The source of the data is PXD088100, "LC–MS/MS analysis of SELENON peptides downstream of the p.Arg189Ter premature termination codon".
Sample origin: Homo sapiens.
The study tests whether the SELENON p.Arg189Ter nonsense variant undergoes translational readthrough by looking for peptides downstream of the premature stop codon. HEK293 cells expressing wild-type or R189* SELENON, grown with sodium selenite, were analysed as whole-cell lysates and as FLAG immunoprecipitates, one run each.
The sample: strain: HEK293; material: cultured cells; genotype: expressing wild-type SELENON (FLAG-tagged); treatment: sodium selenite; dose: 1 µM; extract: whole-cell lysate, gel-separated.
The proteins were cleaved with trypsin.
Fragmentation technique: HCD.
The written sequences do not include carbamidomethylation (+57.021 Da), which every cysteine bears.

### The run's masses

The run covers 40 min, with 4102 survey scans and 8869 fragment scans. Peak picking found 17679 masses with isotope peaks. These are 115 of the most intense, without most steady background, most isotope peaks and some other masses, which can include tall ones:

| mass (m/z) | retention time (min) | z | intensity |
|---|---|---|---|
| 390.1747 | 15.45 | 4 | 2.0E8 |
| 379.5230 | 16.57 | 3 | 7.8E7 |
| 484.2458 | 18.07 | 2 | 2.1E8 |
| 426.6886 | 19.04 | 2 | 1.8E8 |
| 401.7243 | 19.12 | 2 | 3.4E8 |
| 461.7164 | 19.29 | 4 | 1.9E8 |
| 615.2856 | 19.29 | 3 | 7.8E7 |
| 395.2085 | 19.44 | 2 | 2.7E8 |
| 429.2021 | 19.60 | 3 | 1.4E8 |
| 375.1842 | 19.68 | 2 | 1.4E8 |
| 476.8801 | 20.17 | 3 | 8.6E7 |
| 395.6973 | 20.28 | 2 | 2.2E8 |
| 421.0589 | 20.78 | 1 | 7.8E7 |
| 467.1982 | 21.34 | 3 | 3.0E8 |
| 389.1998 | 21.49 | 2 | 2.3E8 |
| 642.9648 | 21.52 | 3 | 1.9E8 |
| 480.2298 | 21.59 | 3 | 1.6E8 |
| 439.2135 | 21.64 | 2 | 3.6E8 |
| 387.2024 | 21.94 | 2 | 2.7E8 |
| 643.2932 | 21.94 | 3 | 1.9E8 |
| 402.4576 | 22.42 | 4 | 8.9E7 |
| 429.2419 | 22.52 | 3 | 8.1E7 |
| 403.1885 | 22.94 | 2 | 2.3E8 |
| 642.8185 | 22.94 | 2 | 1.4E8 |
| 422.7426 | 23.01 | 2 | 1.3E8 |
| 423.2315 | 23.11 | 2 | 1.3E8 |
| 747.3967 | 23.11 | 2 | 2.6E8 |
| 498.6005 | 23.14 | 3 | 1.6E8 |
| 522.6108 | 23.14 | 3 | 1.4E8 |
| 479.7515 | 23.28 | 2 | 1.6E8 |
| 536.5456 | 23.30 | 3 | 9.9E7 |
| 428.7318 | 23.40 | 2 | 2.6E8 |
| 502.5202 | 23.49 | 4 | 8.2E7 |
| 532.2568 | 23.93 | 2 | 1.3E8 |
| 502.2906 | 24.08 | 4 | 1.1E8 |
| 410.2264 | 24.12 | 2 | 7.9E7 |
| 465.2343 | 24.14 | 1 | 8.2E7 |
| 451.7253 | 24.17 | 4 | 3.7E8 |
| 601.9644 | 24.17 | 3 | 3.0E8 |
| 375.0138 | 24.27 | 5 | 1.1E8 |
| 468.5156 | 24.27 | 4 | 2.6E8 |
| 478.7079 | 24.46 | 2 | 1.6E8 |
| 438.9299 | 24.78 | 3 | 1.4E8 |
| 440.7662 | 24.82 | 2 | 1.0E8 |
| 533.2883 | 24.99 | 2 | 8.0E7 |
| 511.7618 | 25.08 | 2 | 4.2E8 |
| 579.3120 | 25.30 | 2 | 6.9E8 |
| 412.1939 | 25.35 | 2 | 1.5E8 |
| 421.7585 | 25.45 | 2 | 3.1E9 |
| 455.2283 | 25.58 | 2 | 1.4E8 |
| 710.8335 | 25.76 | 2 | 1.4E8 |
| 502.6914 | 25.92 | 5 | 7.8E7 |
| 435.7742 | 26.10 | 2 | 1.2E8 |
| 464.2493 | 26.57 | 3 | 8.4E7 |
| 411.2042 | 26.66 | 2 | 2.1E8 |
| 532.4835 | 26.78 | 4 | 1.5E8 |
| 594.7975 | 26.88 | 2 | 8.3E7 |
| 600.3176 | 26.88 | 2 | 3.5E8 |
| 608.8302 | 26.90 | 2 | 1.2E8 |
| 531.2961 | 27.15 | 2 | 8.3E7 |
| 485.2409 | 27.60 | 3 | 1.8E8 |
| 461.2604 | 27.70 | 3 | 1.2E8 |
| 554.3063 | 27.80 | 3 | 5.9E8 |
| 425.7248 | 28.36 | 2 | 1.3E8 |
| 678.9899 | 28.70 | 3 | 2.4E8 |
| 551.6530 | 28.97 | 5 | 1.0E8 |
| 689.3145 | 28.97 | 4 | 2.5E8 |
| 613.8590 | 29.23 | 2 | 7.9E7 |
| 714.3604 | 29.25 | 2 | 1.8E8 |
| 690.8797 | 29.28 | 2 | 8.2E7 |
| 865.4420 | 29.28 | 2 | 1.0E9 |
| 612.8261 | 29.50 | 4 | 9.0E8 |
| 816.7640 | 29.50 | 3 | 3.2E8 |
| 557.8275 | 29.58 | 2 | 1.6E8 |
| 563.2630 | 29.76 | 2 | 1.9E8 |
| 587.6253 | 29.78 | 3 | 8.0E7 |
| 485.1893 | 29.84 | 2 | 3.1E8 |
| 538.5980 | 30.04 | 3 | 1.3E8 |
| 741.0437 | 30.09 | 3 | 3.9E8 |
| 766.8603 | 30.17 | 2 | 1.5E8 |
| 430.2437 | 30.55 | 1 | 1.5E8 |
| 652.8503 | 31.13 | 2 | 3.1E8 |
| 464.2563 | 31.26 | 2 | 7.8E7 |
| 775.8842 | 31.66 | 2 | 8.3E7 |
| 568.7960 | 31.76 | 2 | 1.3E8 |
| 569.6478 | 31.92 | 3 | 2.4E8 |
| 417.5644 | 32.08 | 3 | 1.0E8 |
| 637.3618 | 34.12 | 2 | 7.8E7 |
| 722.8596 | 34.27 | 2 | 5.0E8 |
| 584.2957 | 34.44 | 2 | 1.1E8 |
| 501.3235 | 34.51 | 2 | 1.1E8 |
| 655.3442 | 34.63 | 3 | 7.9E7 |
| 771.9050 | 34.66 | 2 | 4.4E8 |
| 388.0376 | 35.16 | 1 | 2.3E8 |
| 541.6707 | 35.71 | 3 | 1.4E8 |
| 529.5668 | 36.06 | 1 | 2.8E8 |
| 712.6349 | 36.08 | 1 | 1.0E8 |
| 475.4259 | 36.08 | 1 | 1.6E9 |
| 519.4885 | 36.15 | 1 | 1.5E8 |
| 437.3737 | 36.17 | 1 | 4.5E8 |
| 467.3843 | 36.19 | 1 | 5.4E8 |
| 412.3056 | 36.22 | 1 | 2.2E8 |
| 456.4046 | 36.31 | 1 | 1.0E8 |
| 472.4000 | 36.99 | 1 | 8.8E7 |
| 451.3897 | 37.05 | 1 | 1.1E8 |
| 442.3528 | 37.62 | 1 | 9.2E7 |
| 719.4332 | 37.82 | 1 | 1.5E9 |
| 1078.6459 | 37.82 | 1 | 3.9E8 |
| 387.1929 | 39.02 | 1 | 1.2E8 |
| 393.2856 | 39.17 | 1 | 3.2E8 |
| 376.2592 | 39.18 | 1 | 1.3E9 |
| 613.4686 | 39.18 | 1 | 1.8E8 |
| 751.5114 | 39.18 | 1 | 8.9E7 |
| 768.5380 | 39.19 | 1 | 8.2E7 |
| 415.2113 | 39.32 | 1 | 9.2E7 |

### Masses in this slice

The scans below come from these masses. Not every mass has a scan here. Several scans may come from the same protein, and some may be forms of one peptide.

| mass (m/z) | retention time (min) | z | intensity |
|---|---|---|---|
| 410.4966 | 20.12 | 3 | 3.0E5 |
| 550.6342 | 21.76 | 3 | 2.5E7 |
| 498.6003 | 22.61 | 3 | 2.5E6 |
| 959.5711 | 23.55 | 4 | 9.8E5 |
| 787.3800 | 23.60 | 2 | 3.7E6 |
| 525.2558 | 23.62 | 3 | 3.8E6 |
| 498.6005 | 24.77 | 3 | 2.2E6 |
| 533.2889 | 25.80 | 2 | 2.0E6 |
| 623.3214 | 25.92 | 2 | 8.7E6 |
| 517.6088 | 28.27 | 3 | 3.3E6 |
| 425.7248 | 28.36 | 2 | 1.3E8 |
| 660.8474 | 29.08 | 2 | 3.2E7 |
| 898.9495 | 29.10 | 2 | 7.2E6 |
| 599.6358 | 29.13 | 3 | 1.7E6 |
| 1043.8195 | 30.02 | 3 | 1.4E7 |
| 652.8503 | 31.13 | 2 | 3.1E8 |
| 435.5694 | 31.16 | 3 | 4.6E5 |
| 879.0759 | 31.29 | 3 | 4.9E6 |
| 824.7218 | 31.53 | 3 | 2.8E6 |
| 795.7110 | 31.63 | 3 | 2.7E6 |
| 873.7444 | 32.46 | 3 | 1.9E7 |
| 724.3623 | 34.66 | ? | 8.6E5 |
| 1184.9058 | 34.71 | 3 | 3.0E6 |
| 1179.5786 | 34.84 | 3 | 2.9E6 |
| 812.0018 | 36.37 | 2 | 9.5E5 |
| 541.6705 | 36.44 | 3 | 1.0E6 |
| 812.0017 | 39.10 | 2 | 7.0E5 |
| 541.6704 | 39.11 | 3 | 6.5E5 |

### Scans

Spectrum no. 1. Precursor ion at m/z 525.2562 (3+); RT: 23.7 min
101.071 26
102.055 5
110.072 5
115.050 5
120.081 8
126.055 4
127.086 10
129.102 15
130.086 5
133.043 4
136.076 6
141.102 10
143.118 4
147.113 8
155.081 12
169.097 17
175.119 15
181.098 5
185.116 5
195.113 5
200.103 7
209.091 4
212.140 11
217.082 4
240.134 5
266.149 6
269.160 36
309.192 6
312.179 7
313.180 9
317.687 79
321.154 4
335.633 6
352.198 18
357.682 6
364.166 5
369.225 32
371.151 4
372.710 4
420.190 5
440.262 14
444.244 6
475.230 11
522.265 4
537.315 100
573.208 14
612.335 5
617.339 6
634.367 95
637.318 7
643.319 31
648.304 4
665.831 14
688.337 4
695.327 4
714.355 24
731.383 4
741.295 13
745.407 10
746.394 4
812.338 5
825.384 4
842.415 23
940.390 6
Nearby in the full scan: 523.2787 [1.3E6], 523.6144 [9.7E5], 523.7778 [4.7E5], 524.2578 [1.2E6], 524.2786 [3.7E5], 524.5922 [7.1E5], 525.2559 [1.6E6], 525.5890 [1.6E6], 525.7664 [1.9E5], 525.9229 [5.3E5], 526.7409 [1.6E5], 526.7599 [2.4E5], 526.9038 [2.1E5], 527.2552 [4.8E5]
Possible identities:
  GPPS[Phospho]PGPAAQPPAPPR, 0.95
Protein: Selenoprotein N (SELENON, Q9NZV5)
Peaks accounted for: 101.071 -> Q immonium, 127.086 -> a2, 141.102 -> internal PA-CO, 155.081 -> b2, 169.097 -> internal PA, 175.119 -> y1, 185.116 -> y3²⁺, 195.113 -> internal PP, 200.103 -> internal AQ, 240.134 -> internal PAA, 266.149 -> internal PPA, 269.160 -> y5²⁺, 317.687 -> y6²⁺, 321.154 -> b4-H3PO4, 352.198 -> y3-NH3, 369.225 -> y3, 440.262 -> y4, 444.244 -> y9-NH3²⁺, 475.230 -> b6-H3PO4, 522.265 -> internal PGPAAQ, 537.315 -> y5, 573.208 -> b6, 617.339 -> y6-NH3, 634.367 -> y6, 643.319 -> b8-H3PO4, 714.355 -> b9-H3PO4, 741.295 -> b8, 812.338 -> b9, 842.415 -> b10-H3PO4, 940.390 -> b10

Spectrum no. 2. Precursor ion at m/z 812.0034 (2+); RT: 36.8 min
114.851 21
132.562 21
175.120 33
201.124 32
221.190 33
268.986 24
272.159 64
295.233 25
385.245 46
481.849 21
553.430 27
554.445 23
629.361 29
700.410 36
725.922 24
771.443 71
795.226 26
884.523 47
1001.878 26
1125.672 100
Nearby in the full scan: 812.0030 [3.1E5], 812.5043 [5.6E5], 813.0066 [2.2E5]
Possible identities:
  SLALLGALLAAAAAAAVR, 0.99
Protein: Selenoprotein N (SELENON, Q9NZV5)
Peaks accounted for: 175.120 -> y1, 201.124 -> b2, 272.159 -> b3, 385.245 -> b4, 629.361 -> y7, 700.410 -> y8, 771.443 -> y9, 884.523 -> y10, 1125.672 -> y13

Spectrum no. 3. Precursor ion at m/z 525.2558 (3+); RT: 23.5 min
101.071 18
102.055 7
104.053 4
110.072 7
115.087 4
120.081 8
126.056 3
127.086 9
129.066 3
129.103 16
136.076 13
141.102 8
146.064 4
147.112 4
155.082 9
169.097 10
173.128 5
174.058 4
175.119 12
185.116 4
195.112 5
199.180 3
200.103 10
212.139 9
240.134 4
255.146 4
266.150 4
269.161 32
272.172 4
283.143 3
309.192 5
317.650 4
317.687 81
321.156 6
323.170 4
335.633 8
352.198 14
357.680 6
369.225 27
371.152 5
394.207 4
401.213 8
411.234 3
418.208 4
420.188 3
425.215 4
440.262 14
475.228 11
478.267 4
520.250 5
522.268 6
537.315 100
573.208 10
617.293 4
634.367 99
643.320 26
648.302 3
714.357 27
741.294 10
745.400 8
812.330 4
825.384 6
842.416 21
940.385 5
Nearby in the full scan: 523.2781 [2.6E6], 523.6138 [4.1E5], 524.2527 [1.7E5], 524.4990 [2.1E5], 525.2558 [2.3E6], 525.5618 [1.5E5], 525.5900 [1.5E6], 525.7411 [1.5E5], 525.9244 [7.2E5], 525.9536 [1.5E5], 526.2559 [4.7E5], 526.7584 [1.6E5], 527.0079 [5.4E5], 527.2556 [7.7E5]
The same precursor as scan 1 and at about the same time. The peaks in common include scan 1's y1, y3, y3²⁺, y4, y5, y5²⁺, y6 and y6²⁺.
Possible identities:
  GPPS[Phospho]PGPAAQPPAPPR, 0.95
Protein: Selenoprotein N (SELENON, Q9NZV5)
Peaks accounted for: 101.071 -> Q immonium, 127.086 -> a2, 141.102 -> internal PA-CO, 155.082 -> b2, 169.097 -> internal PA, 175.119 -> y1, 185.116 -> y3²⁺, 195.112 -> internal PP, 200.103 -> internal AQ, 240.134 -> internal PAA, 255.146 -> y2-NH3, 266.150 -> internal PPA, 269.161 -> y5²⁺, 272.172 -> y2, 317.687 -> y6²⁺, 321.156 -> b4-H3PO4, 323.170 -> internal QPP, 352.198 -> y3-NH3, 369.225 -> y3, 394.207 -> internal AQPP, 418.208 -> b5-H3PO4, 440.262 -> y4, 475.228 -> b6-H3PO4, 522.268 -> internal PGPAAQ, 537.315 -> y5, 573.208 -> b6, 634.367 -> y6, 643.320 -> b8-H3PO4, 714.357 -> b9-H3PO4, 741.294 -> b8, 745.400 -> y7-NH3, 812.330 -> b9, 842.416 -> b10-H3PO4, 940.385 -> b10

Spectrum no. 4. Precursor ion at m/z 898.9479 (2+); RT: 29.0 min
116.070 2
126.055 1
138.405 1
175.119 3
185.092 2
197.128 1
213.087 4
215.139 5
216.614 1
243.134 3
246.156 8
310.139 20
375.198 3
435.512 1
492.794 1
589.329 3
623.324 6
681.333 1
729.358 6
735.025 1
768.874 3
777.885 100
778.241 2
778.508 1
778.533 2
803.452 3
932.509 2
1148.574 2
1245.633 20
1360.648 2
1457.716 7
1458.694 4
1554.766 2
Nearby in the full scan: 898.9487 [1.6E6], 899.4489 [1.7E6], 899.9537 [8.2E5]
Possible identities:
  ELPPDPSEETLTIEAR, 0.99
Protein: Selenoprotein N (SELENON, Q9NZV5)
Peaks accounted for: 175.119 -> y1, 185.092 -> internal PS, 213.087 -> internal PD, 215.139 -> a2, 243.134 -> b2, 246.156 -> y2, 310.139 -> internal PPD, 375.198 -> y3, 589.329 -> y5, 623.324 -> y11²⁺, 729.358 -> y13²⁺, 768.874 -> y14-H2O²⁺, 777.885 -> y14²⁺, 803.452 -> y7, 932.509 -> y8, 1148.574 -> y10, 1245.633 -> y11, 1360.648 -> y12, 1457.716 -> y13, 1554.766 -> y14

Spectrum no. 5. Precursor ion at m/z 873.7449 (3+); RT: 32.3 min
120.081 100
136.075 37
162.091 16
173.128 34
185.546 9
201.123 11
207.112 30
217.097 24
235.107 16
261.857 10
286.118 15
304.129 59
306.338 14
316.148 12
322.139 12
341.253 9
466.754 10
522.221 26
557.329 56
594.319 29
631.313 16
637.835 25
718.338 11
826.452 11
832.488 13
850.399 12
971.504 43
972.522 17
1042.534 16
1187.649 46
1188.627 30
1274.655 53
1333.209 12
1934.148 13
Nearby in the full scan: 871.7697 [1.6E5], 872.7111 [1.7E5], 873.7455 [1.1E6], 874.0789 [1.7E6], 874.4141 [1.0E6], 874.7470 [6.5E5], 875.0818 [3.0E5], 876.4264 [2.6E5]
Possible identities:
  FSSLDTDGDMYISPEEFKPIAEK, 0.90
Protein: Selenoprotein N (SELENON, Q9NZV5)
Peaks accounted for: 120.081 -> F immonium, 136.075 -> Y immonium, 173.128 -> internal SL-CO, 201.123 -> internal SL, 207.112 -> a2, 217.097 -> b2-H2O, 235.107 -> b2, 304.129 -> b3-H2O, 316.148 -> internal SLD, 322.139 -> b3, 557.329 -> y5, 594.319 -> y10²⁺, 637.835 -> y11²⁺, 832.488 -> y7, 1274.655 -> y11

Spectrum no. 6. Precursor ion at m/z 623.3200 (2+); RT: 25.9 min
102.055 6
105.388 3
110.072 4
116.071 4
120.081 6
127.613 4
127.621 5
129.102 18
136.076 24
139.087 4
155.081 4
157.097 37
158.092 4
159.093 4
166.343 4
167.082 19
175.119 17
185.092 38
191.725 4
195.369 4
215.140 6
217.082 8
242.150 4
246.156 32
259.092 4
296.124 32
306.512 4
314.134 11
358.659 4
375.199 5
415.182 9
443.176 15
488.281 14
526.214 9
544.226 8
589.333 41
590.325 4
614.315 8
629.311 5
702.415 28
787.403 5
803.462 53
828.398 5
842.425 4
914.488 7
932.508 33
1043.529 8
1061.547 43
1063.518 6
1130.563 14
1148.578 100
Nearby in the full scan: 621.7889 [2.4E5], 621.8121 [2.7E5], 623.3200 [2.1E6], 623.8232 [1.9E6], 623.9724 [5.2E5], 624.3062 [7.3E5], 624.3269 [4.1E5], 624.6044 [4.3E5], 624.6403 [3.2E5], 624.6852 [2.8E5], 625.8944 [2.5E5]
Relative to scan 4, the neutral mass is about 551.26 Da lighter. Recurring here: that scan's y1, y2, y3, y5, y7, y8 and y10.
Possible identities:
  PSEETLTIEAR, 0.99
Protein: Selenoprotein N (SELENON, Q9NZV5)
Peaks accounted for: 102.055 -> E immonium, 157.097 -> a2, 158.092 -> y1-NH3, 167.082 -> b2-H2O, 175.119 -> y1, 185.092 -> b2, 215.140 -> internal TL, 217.082 -> internal SE, 246.156 -> y2, 259.092 -> internal EE, 296.124 -> b3-H2O, 314.134 -> b3, 375.199 -> y3, 415.182 -> a4, 443.176 -> b4, 488.281 -> y4, 526.214 -> b5-H2O, 544.226 -> b5, 589.333 -> y5, 614.315 -> precursor-H2O²⁺, 702.415 -> y6, 803.462 -> y7, 914.488 -> y8-H2O, 932.508 -> y8, 1043.529 -> y9-H2O, 1061.547 -> y9, 1130.563 -> y10-H2O, 1148.578 -> y10

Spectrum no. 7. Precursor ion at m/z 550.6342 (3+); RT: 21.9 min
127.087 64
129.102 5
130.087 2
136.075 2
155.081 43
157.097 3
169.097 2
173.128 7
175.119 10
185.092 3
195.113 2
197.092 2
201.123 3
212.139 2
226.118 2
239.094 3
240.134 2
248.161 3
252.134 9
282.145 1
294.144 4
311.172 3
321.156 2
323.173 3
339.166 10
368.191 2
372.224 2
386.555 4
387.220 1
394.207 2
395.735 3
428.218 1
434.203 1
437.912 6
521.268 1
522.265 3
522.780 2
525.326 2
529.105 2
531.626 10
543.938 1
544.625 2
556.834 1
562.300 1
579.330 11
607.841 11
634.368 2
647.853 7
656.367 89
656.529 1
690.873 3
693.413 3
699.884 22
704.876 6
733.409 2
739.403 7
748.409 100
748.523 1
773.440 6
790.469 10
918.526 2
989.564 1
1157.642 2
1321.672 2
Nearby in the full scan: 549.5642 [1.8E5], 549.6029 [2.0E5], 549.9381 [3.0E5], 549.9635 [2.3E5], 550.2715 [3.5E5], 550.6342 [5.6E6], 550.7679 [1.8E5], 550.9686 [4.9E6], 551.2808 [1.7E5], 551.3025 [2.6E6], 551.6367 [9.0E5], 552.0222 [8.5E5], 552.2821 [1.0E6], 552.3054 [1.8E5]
Possible identities:
  GPPSPGPAAQPPAPPRR, 0.99
Protein: Selenoprotein N (SELENON, Q9NZV5)
Peaks accounted for: 127.087 -> a2, 155.081 -> b2, 157.097 -> internal PS-CO, 169.097 -> internal PA, 175.119 -> y1, 185.092 -> internal PS, 195.113 -> internal PP, 226.118 -> internal QP, 240.134 -> internal PAA, 252.134 -> b3, 282.145 -> internal PPS, 311.172 -> a4, 321.156 -> b4-H2O, 323.173 -> internal QPP, 339.166 -> b4, 368.191 -> internal PAAQ, 387.220 -> y7-NH3²⁺, 394.207 -> internal AQPP, 395.735 -> y7²⁺, 522.265 -> internal PGPAAQ, 525.326 -> y4, 531.626 -> y16³⁺, 544.625 -> precursor-H2O³⁺, 562.300 -> internal PAAQPP, 579.330 -> y11²⁺, 607.841 -> y12²⁺, 647.853 -> y13-NH3²⁺, 656.367 -> y13²⁺, 690.873 -> y14-H2O²⁺, 693.413 -> y6, 699.884 -> y14²⁺, 739.403 -> y15-H2O²⁺, 748.409 -> y15²⁺, 773.440 -> y7-NH3, 790.469 -> y7, 918.526 -> y8, 989.564 -> y9

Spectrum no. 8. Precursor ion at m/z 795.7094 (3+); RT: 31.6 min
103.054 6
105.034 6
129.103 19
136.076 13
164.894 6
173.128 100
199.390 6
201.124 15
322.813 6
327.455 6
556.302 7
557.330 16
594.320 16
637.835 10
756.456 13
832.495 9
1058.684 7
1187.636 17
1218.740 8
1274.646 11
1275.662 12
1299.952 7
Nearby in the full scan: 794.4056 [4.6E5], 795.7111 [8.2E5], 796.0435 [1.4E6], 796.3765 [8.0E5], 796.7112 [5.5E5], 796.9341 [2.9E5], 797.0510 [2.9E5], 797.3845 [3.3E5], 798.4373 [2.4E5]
Against scan 5, the neutral mass is about 234.11 Da lighter. Shared peaks include that scan's y5, y7, y10²⁺ and y11²⁺.
Possible identities:
  SLDTDGDMYISPEEFKPIAEK, 0.90
Protein: Selenoprotein N (SELENON, Q9NZV5)
Peaks accounted for: 129.103 -> y1-H2O, 136.076 -> Y immonium, 173.128 -> a2, 201.124 -> b2, 557.330 -> y5, 594.320 -> y10²⁺, 637.835 -> y11²⁺, 832.495 -> y7, 1187.636 -> y10

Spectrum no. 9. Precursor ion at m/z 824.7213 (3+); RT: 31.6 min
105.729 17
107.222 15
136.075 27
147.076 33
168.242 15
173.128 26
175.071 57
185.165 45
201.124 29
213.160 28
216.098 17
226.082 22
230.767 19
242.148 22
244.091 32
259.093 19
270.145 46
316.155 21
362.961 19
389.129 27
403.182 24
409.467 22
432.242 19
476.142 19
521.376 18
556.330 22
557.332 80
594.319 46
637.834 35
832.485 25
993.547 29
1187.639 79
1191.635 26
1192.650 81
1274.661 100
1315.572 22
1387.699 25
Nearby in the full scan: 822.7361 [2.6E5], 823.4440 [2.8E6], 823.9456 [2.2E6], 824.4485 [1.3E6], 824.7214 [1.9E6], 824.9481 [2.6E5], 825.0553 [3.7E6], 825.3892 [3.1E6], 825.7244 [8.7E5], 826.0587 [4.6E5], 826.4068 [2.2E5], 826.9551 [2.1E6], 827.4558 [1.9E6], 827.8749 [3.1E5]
Relative to scan 8, the neutral mass is about 87.04 Da heavier. The peaks in common include scan 8's y5, y7, y10, y10²⁺ and y11²⁺.
Possible identities:
  SSLDTDGDMYISPEEFKPIAEK, 0.90
Protein: Selenoprotein N (SELENON, Q9NZV5)
Peaks accounted for: 136.075 -> Y immonium, 147.076 -> a2, 173.128 -> internal SL-CO, 175.071 -> b2, 201.124 -> internal SL, 259.093 -> internal EE, 270.145 -> b3-H2O, 389.129 -> internal DTDG, 403.182 -> b4, 557.332 -> y5, 594.319 -> y10²⁺, 637.834 -> y11²⁺, 832.485 -> y7, 1187.639 -> y10, 1274.661 -> y11

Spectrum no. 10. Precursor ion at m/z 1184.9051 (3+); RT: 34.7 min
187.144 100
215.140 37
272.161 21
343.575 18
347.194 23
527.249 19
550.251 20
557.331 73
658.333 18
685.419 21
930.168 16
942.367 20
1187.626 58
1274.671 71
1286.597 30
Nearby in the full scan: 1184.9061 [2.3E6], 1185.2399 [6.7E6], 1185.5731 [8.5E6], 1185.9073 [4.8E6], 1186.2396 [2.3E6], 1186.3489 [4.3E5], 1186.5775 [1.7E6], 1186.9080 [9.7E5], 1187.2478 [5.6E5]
Compared with scan 9, this peptide measures about 1080.55 Da heavier. The peaks in common include that scan's y5, y10 and y11.
Possible identities:
  TLGTDGLFLFSSLDTDGDM[Oxidation]YISPEEFKPIAEK, 0.90
Protein: Selenoprotein N (SELENON, Q9NZV5)
Peaks accounted for: 187.144 -> a2, 215.140 -> b2, 272.161 -> b3, 347.194 -> y3, 527.249 -> b6-H2O, 557.331 -> y5, 658.333 -> b7, 685.419 -> y6, 1187.626 -> y10, 1274.671 -> y11

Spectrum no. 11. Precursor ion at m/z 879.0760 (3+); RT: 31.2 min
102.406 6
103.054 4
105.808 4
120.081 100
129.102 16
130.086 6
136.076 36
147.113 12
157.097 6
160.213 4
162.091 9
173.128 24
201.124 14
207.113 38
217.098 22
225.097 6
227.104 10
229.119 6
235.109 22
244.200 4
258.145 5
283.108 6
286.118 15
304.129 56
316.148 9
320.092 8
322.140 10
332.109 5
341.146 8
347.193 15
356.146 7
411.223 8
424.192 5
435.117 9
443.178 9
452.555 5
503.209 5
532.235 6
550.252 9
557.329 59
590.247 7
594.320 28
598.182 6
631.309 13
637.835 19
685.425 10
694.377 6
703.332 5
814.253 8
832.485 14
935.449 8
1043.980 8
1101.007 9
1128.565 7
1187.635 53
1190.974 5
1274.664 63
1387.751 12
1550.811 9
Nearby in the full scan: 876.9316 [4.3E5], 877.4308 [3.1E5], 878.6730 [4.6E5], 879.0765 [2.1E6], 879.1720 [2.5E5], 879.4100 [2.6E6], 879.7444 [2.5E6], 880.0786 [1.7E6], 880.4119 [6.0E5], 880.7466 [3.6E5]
Relative to scan 5, the neutral mass is about 15.99 Da heavier. Recurring here: that scan's b2, b3, y5, y7, y10²⁺, y11 and y11²⁺.
Possible identities:
  FSSLDTDGDM[Oxidation]YISPEEFKPIAEK, 0.99
Protein: Selenoprotein N (SELENON, Q9NZV5)
Peaks accounted for: 120.081 -> F immonium, 129.102 -> y1-H2O, 130.086 -> y1-NH3, 136.076 -> Y immonium, 147.113 -> y1, 173.128 -> internal SL-CO, 201.124 -> internal SL, 207.113 -> a2, 217.098 -> b2-H2O, 227.104 -> internal PE, 229.119 -> internal LD, 235.109 -> b2, 258.145 -> y2-H2O, 304.129 -> b3-H2O, 316.148 -> internal SLD, 320.092 -> internal GDM[Oxidation], 322.140 -> b3, 332.109 -> internal DTD, 347.193 -> y3, 356.146 -> internal PEE, 411.223 -> internal PIAE, 424.192 -> internal M[Oxidation]YI, 435.117 -> internal DGDM[Oxidation], 443.178 -> internal SPEE, 532.235 -> b5-H2O, 550.252 -> b5, 557.329 -> y5, 594.320 -> y10²⁺, 631.309 -> internal PEEFK, 637.835 -> y11²⁺, 685.425 -> y6, 694.377 -> y12²⁺, 832.485 -> y7, 935.449 -> y16²⁺, 1101.007 -> y19²⁺, 1187.635 -> y10, 1274.664 -> y11, 1387.751 -> y12, 1550.811 -> y13

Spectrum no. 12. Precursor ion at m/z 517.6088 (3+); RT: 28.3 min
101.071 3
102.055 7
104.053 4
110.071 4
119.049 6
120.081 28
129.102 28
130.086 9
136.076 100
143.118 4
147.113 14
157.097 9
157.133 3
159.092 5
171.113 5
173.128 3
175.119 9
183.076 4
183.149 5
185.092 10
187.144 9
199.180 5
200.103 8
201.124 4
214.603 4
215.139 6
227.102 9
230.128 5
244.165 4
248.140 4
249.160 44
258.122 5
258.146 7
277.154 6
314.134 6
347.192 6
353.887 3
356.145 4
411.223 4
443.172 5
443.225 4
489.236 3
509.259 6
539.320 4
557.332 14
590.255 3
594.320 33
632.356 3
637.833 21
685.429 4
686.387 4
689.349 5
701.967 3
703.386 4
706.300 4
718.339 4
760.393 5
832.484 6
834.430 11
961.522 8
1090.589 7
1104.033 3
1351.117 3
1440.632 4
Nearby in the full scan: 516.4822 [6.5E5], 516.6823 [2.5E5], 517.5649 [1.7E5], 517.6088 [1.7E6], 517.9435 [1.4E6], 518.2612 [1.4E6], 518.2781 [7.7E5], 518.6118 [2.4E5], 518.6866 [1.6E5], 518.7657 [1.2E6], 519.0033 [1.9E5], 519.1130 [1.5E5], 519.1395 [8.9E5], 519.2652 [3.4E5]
Against scan 8, the neutral mass is about 834.30 Da lighter. Shared peaks include that scan's y5, y7, y10²⁺ and y11²⁺.
Possible identities:
  YISPEEFKPIAEK, 0.99
Protein: Selenoprotein N (SELENON, Q9NZV5)
Peaks accounted for: 102.055 -> E immonium, 120.081 -> F immonium, 129.102 -> y1-H2O, 130.086 -> y1-NH3, 136.076 -> Y immonium, 147.113 -> y1, 157.097 -> internal SP-CO, 173.128 -> internal IS-CO, 185.092 -> internal SP, 201.124 -> internal IS, 227.102 -> internal PE, 249.160 -> a2, 258.146 -> y2-H2O, 277.154 -> b2, 314.134 -> internal SPE, 347.192 -> y3, 356.145 -> internal PEE, 411.223 -> internal PIAE, 443.225 -> b4-H2O, 489.236 -> b8-NH3²⁺, 539.320 -> y5-H2O, 557.332 -> y5, 594.320 -> y10²⁺, 637.833 -> y11²⁺, 685.429 -> y6, 832.484 -> y7, 961.522 -> y8, 1090.589 -> y9

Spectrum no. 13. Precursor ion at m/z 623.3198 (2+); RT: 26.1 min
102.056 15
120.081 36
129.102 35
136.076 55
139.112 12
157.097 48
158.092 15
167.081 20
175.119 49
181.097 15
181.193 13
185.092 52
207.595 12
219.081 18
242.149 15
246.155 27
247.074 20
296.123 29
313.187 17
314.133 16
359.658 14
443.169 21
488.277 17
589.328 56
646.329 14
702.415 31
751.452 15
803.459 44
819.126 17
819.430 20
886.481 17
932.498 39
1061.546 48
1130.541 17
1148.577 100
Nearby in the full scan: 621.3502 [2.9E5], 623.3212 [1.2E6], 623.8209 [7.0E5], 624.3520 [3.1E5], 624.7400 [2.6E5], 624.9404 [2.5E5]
The same precursor as scan 6 and at about the same time. Recurring here: that scan's y2, y4, y5, y6, y7, y8, y9 and y10.
Possible identities:
  PSEETLTIEAR, 0.99
Protein: Selenoprotein N (SELENON, Q9NZV5)
Peaks accounted for: 102.056 -> E immonium, 157.097 -> a2, 158.092 -> y1-NH3, 167.081 -> b2-H2O, 175.119 -> y1, 185.092 -> b2, 246.155 -> y2, 296.123 -> b3-H2O, 314.133 -> b3, 443.169 -> b4, 488.277 -> y4, 589.328 -> y5, 702.415 -> y6, 803.459 -> y7, 932.498 -> y8, 1061.546 -> y9, 1148.577 -> y10

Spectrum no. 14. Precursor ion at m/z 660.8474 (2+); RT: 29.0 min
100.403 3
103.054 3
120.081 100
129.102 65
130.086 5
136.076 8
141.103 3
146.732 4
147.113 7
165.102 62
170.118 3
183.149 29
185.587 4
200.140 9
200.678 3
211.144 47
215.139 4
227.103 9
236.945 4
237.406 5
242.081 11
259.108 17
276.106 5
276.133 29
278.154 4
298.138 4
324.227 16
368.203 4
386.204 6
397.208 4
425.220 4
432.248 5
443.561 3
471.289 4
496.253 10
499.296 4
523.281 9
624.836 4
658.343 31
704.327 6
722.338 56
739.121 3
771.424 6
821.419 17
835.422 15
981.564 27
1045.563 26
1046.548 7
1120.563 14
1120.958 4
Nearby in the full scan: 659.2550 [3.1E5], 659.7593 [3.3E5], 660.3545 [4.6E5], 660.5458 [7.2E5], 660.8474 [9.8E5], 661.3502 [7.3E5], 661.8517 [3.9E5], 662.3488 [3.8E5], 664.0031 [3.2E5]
Possible identities:
  FQPLLPETM[Oxidation]TK, 0.99
Protein: Selenoprotein N (SELENON, Q9NZV5)
Peaks accounted for: 120.081 -> F immonium, 129.102 -> y1-H2O, 130.086 -> y1-NH3, 147.113 -> y1, 259.108 -> b2-NH3, 276.133 -> b2, 324.227 -> internal PLL, 432.248 -> y4-CH4SO, 496.253 -> y4, 523.281 -> y9²⁺, 658.343 -> y6-CH4SO, 704.327 -> y6-H2O, 722.338 -> y6, 771.424 -> y7-CH4SO, 835.422 -> y7, 981.564 -> y9-CH4SO, 1045.563 -> y9

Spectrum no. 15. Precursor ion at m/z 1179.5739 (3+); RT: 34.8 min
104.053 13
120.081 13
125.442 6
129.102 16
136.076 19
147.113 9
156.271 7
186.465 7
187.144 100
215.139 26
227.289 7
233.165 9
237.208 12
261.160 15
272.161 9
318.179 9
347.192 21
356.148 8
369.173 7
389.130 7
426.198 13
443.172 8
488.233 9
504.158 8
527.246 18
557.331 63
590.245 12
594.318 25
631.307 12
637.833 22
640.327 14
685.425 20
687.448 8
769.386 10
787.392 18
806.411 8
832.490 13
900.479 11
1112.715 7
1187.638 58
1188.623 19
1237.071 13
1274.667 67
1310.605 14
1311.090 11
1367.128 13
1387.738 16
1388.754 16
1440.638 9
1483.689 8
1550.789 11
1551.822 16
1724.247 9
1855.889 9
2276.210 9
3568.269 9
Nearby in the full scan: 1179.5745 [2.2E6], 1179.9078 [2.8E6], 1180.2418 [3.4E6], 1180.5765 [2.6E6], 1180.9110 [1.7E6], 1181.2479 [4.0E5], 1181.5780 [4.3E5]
Against scan 10, this peptide measures about 15.99 Da lighter. Recurring here: that scan's b2, b3, y3, y5, y6, y10 and y11.
Possible identities:
  TLGTDGLFLFSSLDTDGDMYISPEEFKPIAEK, 0.90
Protein: Selenoprotein N (SELENON, Q9NZV5)
Peaks accounted for: 104.053 -> M immonium, 120.081 -> F immonium, 129.102 -> y1-H2O, 136.076 -> Y immonium, 147.113 -> y1, 187.144 -> a2, 215.139 -> b2, 233.165 -> internal LF-CO, 261.160 -> internal LF, 272.161 -> b3, 318.179 -> internal GLF, 347.192 -> y3, 356.148 -> internal PEE, 389.130 -> internal DTDG, 488.233 -> b5, 527.246 -> b6-H2O, 557.331 -> y5, 594.318 -> y10²⁺, 631.307 -> internal PEEFK, 637.833 -> y11²⁺, 640.327 -> b7-H2O, 685.425 -> y6, 787.392 -> b8-H2O, 832.490 -> y7, 900.479 -> b9-H2O, 1187.638 -> y10, 1274.667 -> y11, 1387.738 -> y12, 1550.789 -> y13, 1855.889 -> b18

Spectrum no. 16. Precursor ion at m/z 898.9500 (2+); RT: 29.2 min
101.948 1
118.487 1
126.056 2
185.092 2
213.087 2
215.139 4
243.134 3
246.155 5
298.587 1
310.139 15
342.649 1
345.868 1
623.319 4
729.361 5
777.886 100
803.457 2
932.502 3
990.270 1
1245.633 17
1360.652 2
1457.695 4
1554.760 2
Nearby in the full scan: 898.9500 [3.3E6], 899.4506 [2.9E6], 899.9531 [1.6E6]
The same precursor as scan 4 and at about the same time. The peaks in common include scan 4's y8, y11, y11²⁺, y12, y13, y13²⁺, y14 and y14²⁺.
Possible identities:
  ELPPDPSEETLTIEAR, 0.90
Protein: Selenoprotein N (SELENON, Q9NZV5)
Peaks accounted for: 185.092 -> internal PS, 213.087 -> internal PD, 215.139 -> a2, 243.134 -> b2, 246.155 -> y2, 310.139 -> internal PPD, 623.319 -> y11²⁺, 729.361 -> y13²⁺, 777.886 -> y14²⁺, 803.457 -> y7, 932.502 -> y8, 1245.633 -> y11, 1360.652 -> y12, 1457.695 -> y13, 1554.760 -> y14

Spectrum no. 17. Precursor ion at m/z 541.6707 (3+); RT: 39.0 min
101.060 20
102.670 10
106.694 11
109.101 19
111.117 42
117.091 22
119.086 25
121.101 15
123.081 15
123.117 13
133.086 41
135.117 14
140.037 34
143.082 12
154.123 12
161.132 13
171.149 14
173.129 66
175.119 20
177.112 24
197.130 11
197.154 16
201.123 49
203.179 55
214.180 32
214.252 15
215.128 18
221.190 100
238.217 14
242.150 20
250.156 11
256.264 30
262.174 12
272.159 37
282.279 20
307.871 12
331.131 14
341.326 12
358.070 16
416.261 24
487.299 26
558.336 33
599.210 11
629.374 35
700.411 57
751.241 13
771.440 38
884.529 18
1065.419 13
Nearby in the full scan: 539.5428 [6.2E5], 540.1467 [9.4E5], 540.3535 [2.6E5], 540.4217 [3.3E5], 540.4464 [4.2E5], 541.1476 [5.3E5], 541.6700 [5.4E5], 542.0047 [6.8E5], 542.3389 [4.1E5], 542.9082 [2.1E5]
Same neutral mass as scan 2, at another charge, but 2 min later. The peaks in common include scan 2's b2, b3, y1, y7, y8, y9 and y10.
Possible identities:
  SLALLGALLAAAAAAAVR, 0.99
Protein: Selenoprotein N (SELENON, Q9NZV5)
Peaks accounted for: 173.129 -> a2, 175.119 -> y1, 201.123 -> b2, 242.150 -> internal LGA, 272.159 -> b3, 416.261 -> y4, 487.299 -> y5, 558.336 -> y6, 629.374 -> y7, 700.411 -> y8, 771.440 -> y9, 884.529 -> y10

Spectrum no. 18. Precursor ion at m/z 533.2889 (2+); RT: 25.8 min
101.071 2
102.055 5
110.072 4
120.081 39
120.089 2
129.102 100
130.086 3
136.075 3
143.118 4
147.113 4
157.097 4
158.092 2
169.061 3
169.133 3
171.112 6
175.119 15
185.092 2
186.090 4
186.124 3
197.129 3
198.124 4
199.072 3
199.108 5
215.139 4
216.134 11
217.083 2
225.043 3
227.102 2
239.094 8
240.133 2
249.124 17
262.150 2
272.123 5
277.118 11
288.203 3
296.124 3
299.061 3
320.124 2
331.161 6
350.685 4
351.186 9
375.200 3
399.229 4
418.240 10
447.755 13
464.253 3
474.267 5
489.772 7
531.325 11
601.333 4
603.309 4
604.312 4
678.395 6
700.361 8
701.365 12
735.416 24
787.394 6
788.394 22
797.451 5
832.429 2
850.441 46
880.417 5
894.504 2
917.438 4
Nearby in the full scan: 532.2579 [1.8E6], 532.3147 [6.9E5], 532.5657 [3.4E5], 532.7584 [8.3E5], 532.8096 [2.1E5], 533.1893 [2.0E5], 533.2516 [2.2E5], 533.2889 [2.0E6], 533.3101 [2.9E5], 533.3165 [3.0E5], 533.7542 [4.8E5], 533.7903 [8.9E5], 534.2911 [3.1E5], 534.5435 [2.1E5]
Possible identities:
  SKDGFLGVSR, 0.99
Protein: Selenoprotein N (SELENON, Q9NZV5)
Peaks accounted for: 120.081 -> F immonium, 158.092 -> y1-NH3, 175.119 -> y1, 198.124 -> b2-H2O, 199.108 -> b2-NH3, 216.134 -> b2, 262.150 -> y2, 320.124 -> internal DGF, 331.161 -> b3, 418.240 -> y4, 489.772 -> y9²⁺, 531.325 -> y5, 678.395 -> y6, 735.416 -> y7, 787.394 -> b8-NH3, 832.429 -> y8-H2O, 850.441 -> y8
Further peaks fit a co-eluting peptide: FESPEVAER [z=2] - 277.118 -> b2, 375.200 -> y3, 474.267 -> y4, 603.309 -> y5, 700.361 -> y6

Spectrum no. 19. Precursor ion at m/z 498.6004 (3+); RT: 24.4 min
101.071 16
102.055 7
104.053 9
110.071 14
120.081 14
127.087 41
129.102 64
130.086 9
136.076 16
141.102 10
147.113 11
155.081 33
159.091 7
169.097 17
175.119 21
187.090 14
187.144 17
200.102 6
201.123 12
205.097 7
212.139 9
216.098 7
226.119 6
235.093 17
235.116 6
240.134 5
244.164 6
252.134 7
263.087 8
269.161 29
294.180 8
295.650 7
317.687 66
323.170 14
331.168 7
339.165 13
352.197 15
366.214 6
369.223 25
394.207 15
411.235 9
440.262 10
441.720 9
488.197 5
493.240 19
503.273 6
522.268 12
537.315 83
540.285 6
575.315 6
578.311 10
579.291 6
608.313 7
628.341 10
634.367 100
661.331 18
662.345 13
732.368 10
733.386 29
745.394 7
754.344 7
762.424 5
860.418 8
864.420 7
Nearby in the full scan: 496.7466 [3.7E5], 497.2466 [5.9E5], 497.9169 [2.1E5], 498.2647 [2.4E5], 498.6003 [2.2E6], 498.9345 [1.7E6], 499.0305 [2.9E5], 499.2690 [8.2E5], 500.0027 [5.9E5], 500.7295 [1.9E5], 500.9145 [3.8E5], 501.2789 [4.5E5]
Compared with scan 3, the neutral mass is about 79.97 Da lighter. Shared peaks include that scan's b2, y1, y3, y4, y5, y5²⁺, y6 and y6²⁺. Moved by the same mass: scan 3's b6 to 493.240, b8 to 661.331, b9 to 732.368, b10 to 860.418.
Possible identities:
  GPPSPGPAAQPPAPPR, 0.99
Protein: Selenoprotein N (SELENON, Q9NZV5)
Peaks accounted for: 101.071 -> Q immonium, 127.087 -> a2, 141.102 -> internal PA-CO, 155.081 -> b2, 169.097 -> internal PA, 175.119 -> y1, 200.102 -> internal AQ, 226.119 -> internal QP, 240.134 -> internal PAA, 252.134 -> b3, 269.161 -> y5²⁺, 317.687 -> y6²⁺, 323.170 -> internal QPP, 339.165 -> b4, 352.197 -> y3-NH3, 369.223 -> y3, 394.207 -> internal AQPP, 440.262 -> y4, 493.240 -> b6, 522.268 -> internal PGPAAQ, 537.315 -> y5, 578.311 -> y12²⁺, 634.367 -> y6, 661.331 -> b8, 732.368 -> b9, 745.394 -> y7-NH3, 762.424 -> y7, 860.418 -> b10

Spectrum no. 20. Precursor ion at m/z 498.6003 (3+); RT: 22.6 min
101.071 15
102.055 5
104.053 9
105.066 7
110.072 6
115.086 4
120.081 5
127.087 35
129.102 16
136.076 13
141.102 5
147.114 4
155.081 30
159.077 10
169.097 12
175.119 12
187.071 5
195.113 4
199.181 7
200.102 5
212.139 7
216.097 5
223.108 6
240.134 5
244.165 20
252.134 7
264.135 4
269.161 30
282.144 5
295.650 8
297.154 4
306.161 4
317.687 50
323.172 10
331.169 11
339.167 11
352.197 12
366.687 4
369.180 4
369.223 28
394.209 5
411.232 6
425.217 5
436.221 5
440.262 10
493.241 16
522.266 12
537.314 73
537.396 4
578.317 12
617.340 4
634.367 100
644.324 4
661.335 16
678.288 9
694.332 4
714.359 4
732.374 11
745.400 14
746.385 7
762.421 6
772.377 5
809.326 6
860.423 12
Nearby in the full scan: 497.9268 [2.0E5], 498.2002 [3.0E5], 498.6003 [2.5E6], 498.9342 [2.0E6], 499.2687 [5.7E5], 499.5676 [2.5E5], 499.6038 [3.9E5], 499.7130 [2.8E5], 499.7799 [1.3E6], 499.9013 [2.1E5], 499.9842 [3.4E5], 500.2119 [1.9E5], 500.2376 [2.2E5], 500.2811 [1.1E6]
Same precursor as scan 19, but 2 min earlier. Recurring here: scan 19's y3, y4, y5, y5²⁺, y6, y6²⁺, y7 and y12²⁺.
Possible identities:
  GPPSPGPAAQPPAPPR, 0.98
Protein: Selenoprotein N (SELENON, Q9NZV5)
Peaks accounted for: 101.071 -> Q immonium, 127.087 -> a2, 141.102 -> internal PA-CO, 155.081 -> b2, 169.097 -> internal PA, 175.119 -> y1, 195.113 -> internal PP, 200.102 -> internal AQ, 240.134 -> internal PAA, 252.134 -> b3, 264.135 -> internal PPS-H2O, 269.161 -> y5²⁺, 282.144 -> internal PPS, 297.154 -> internal AQP, 317.687 -> y6²⁺, 323.172 -> internal QPP, 339.167 -> b4, 352.197 -> y3-NH3, 369.223 -> y3, 394.209 -> internal AQPP, 436.221 -> b5, 440.262 -> y4, 493.241 -> b6, 522.266 -> internal PGPAAQ, 537.314 -> y5, 578.317 -> y12²⁺, 617.340 -> y6-NH3, 634.367 -> y6, 661.335 -> b8, 714.359 -> b9-H2O, 732.374 -> b9, 745.400 -> y7-NH3, 762.421 -> y7, 860.423 -> b10

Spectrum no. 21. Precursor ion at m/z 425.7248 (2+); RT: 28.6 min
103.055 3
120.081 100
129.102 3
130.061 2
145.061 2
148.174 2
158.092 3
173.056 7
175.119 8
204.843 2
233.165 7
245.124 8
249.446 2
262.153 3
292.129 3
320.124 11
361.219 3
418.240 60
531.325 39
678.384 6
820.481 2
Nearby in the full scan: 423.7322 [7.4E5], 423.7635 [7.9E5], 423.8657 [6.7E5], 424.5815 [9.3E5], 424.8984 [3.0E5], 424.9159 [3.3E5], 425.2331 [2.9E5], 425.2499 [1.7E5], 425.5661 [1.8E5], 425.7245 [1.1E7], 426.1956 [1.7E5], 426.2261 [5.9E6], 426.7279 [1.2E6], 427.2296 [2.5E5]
Compared with scan 18, the neutral mass is about 215.13 Da lighter. The peaks in common include that scan's y1, y2, y4 and y5.
Possible identities:
  DGFLGVSR, 0.99
Protein: Selenoprotein N (SELENON, Q9NZV5)
Peaks accounted for: 120.081 -> F immonium, 145.061 -> a2, 158.092 -> y1-NH3, 173.056 -> b2, 175.119 -> y1, 245.124 -> y2-NH3, 262.153 -> y2, 292.129 -> a3, 320.124 -> b3, 361.219 -> y3, 418.240 -> y4, 531.325 -> y5

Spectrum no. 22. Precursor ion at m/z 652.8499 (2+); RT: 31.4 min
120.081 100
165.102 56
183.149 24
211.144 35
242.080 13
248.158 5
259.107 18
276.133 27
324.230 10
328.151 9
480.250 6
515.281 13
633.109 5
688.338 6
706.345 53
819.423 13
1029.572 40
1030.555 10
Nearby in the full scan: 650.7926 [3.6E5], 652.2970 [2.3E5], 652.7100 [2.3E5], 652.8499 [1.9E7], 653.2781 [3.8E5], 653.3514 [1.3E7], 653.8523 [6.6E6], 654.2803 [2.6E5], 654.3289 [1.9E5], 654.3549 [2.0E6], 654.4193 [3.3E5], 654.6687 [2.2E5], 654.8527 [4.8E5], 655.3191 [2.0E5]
Against scan 14, the neutral mass is about 15.99 Da lighter. Recurring here: that scan's b2. Moved by the same mass, divided by the ion's charge: that scan's y4 to 480.250, y6 to 706.345, y7 to 819.423, y9 to 1029.572, y9²⁺ to 515.281.
Possible identities:
  FQPLLPETMTK, 0.99
Protein: Selenoprotein N (SELENON, Q9NZV5)
Peaks accounted for: 120.081 -> F immonium, 183.149 -> internal PL-CO, 211.144 -> internal PL, 248.158 -> y2, 259.107 -> b2-NH3, 276.133 -> b2, 324.230 -> internal PLL, 328.151 -> internal PET, 480.250 -> y4, 515.281 -> y9²⁺, 688.338 -> y6-H2O, 706.345 -> y6, 819.423 -> y7, 1029.572 -> y9

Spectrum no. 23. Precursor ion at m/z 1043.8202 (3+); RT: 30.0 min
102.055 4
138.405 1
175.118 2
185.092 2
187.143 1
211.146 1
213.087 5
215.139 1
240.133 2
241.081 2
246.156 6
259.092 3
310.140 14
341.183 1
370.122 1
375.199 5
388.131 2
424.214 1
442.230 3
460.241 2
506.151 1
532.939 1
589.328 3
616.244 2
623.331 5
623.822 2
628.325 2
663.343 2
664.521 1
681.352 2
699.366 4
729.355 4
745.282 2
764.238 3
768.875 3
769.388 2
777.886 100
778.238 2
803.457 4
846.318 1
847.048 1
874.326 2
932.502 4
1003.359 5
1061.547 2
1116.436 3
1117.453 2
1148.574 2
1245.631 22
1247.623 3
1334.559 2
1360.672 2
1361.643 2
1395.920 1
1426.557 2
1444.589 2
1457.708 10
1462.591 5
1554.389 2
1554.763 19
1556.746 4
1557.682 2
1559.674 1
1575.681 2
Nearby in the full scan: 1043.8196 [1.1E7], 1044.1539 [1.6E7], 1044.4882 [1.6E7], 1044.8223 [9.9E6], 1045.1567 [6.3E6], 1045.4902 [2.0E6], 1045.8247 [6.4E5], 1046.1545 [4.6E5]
Against scan 16, the neutral mass is about 1332.55 Da heavier. Recurring here: scan 16's y7, y8, y11, y12, y13, y13²⁺, y14 and y14²⁺. Shifted by that mass: that scan's b2 to 1575.681 (b15 here).
Possible identities:
  LTGSTPAASCEEEELPPDPSEETLTIEAR, 0.99
Protein: a variant or close relative of Selenoprotein N (SELENON, Q9NZV5)
Peaks accounted for: 102.055 -> E immonium, 175.118 -> y1, 185.092 -> internal PS, 187.143 -> a2, 211.146 -> internal LP, 213.087 -> internal PD, 215.139 -> b2, 240.133 -> internal PAA, 241.081 -> internal EE-H2O, 246.156 -> y2, 259.092 -> internal EE, 310.140 -> internal PPD, 341.183 -> b4-H2O, 370.122 -> internal EEE-H2O, 375.199 -> y3, 388.131 -> internal EEE, 442.230 -> b5-H2O, 460.241 -> b5, 506.151 -> internal SCEE, 589.328 -> y5, 628.325 -> b7, 681.352 -> b8-H2O, 699.366 -> b8, 729.355 -> y13²⁺, 768.875 -> y14-H2O²⁺, 777.886 -> y14²⁺, 803.457 -> y7, 932.502 -> y8, 1061.547 -> y9, 1148.574 -> y10, 1245.631 -> y11, 1360.672 -> y12, 1444.589 -> b14-H2O, 1457.708 -> y13, 1462.591 -> b14, 1554.763 -> y14, 1557.682 -> b15-H2O, 1575.681 -> b15

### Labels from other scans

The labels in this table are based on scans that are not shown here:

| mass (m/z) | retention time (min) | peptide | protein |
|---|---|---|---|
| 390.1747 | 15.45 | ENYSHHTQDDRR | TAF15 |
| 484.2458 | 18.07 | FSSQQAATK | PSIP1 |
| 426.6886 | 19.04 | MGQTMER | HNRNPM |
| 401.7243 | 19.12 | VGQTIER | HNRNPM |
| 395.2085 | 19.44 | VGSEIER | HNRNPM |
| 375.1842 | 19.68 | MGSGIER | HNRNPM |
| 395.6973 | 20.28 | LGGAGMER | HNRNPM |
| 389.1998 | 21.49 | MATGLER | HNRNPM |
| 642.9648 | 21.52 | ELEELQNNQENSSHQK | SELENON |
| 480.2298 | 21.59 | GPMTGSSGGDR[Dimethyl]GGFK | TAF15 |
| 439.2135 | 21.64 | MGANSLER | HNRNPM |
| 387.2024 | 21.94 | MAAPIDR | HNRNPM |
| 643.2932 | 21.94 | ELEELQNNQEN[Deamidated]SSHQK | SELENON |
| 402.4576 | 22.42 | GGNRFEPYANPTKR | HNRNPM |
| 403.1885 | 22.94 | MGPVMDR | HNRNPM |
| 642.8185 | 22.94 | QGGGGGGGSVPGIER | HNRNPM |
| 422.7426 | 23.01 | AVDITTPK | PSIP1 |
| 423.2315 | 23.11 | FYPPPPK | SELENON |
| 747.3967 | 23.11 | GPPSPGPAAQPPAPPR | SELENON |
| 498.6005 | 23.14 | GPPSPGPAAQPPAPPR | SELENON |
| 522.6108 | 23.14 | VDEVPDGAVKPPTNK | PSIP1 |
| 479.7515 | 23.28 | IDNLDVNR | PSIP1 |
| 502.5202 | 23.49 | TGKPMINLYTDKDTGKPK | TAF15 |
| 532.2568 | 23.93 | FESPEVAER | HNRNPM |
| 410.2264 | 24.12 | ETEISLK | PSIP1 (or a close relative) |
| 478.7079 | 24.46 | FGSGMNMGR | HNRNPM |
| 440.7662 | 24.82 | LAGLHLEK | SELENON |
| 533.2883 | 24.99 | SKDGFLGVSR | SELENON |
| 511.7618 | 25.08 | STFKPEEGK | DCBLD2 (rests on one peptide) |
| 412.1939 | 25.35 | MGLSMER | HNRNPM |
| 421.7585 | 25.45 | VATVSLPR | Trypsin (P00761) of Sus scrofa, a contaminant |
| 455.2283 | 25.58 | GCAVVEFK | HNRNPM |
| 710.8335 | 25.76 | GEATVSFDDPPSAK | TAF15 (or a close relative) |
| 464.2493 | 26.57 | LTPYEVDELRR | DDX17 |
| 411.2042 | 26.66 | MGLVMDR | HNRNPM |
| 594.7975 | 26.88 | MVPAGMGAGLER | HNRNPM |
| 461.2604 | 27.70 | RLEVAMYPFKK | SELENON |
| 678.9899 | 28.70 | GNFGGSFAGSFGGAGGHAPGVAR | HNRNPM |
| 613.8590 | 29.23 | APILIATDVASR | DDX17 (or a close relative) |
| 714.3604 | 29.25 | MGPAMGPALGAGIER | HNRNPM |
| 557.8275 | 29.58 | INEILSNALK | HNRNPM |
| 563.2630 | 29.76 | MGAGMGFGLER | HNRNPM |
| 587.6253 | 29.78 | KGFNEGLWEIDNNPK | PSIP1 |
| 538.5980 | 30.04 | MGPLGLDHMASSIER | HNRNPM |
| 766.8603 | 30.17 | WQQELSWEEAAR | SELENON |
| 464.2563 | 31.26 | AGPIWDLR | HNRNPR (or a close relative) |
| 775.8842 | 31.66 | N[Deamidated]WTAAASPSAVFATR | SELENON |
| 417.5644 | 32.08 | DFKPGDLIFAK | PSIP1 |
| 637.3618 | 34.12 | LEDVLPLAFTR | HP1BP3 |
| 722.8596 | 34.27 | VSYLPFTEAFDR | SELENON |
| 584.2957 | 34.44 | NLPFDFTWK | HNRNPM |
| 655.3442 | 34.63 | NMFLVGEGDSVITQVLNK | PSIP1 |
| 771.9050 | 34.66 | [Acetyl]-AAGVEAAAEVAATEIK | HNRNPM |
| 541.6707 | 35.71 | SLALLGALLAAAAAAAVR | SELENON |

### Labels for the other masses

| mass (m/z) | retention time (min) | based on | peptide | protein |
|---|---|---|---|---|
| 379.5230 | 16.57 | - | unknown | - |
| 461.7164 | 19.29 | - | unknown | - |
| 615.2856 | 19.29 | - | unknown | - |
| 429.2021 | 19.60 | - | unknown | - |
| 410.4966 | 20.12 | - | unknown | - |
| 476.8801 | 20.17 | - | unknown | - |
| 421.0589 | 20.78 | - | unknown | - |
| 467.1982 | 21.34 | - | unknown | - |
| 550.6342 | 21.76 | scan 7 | GPPSPGPAAQPPAPPRR | SELENON |
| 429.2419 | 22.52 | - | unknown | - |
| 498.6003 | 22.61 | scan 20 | GPPSPGPAAQPPAPPR | SELENON |
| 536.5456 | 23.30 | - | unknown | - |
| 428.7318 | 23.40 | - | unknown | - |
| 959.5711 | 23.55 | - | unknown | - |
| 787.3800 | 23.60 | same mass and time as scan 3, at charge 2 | GPPS[Phospho]PGPAAQPPAPPR | SELENON |
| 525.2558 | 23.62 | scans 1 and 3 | GPPS[Phospho]PGPAAQPPAPPR | SELENON |
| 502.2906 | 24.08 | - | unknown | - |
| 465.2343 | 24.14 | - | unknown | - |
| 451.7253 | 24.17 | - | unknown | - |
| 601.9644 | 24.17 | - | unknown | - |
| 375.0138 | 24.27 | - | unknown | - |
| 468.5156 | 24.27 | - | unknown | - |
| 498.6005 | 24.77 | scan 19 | GPPSPGPAAQPPAPPR | SELENON |
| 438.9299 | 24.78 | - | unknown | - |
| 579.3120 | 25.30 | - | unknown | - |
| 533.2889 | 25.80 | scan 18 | SKDGFLGVSR | SELENON |
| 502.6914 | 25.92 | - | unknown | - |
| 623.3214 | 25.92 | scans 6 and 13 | PSEETLTIEAR | SELENON |
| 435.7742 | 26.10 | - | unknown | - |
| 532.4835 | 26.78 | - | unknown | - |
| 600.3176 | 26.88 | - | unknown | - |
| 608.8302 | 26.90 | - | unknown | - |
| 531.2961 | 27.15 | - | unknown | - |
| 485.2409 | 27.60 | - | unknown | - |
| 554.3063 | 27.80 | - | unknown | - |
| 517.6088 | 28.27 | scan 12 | YISPEEFKPIAEK | SELENON |
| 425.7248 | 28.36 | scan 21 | DGFLGVSR | SELENON |
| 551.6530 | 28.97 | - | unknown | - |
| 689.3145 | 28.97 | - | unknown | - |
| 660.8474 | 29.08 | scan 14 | FQPLLPETM[Oxidation]TK | SELENON |
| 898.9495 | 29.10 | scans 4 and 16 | ELPPDPSEETLTIEAR | SELENON |
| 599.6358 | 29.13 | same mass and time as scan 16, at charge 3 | ELPPDPSEETLTIEAR | SELENON |
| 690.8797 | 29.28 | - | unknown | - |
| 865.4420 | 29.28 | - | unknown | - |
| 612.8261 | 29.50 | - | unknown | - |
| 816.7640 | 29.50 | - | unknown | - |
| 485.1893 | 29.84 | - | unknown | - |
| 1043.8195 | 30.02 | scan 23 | LTGSTPAASCEEEELPPDPSEETLTIEAR | a variant or close relative of SELENON |
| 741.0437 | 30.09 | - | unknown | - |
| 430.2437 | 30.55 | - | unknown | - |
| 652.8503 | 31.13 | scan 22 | FQPLLPETMTK | SELENON |
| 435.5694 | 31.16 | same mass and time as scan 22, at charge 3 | FQPLLPETMTK | SELENON |
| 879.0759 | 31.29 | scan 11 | FSSLDTDGDM[Oxidation]YISPEEFKPIAEK | SELENON |
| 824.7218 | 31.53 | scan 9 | SSLDTDGDMYISPEEFKPIAEK | SELENON |
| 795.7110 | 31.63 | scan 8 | SLDTDGDMYISPEEFKPIAEK | SELENON |
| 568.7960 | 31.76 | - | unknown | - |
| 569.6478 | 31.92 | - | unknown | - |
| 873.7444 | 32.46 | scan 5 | FSSLDTDGDMYISPEEFKPIAEK | SELENON |
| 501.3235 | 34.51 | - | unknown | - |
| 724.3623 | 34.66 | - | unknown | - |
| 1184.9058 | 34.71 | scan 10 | TLGTDGLFLFSSLDTDGDM[Oxidation]YISPEEFKPIAEK | SELENON |
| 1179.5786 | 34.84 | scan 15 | TLGTDGLFLFSSLDTDGDMYISPEEFKPIAEK | SELENON |
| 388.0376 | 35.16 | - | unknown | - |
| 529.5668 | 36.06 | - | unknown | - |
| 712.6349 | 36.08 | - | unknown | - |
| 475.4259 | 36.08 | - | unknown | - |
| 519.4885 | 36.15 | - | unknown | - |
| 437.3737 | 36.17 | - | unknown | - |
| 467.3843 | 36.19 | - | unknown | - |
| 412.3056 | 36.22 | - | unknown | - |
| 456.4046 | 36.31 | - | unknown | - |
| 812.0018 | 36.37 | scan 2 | SLALLGALLAAAAAAAVR | SELENON |
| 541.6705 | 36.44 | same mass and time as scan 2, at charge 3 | SLALLGALLAAAAAAAVR | SELENON |
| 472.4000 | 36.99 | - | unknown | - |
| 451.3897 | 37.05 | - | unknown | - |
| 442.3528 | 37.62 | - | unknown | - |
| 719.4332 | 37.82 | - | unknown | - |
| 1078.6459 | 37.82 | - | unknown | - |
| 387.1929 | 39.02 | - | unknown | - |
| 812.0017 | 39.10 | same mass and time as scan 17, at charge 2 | SLALLGALLAAAAAAAVR | SELENON |
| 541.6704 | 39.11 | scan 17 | SLALLGALLAAAAAAAVR | SELENON |
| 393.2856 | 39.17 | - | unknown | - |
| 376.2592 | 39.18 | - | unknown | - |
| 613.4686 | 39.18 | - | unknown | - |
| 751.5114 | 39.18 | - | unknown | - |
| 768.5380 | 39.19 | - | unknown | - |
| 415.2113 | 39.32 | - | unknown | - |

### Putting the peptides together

- Scans 1, 2, 3, 4, 5, 6, 7, 8, 9, 10, 11, 12, 13, 14, 15, 16, 17, 18, 19, 20, 21, 22 and 23: 14 peptides of Selenoprotein N (SELENON, Q9NZV5) or of its close relatives.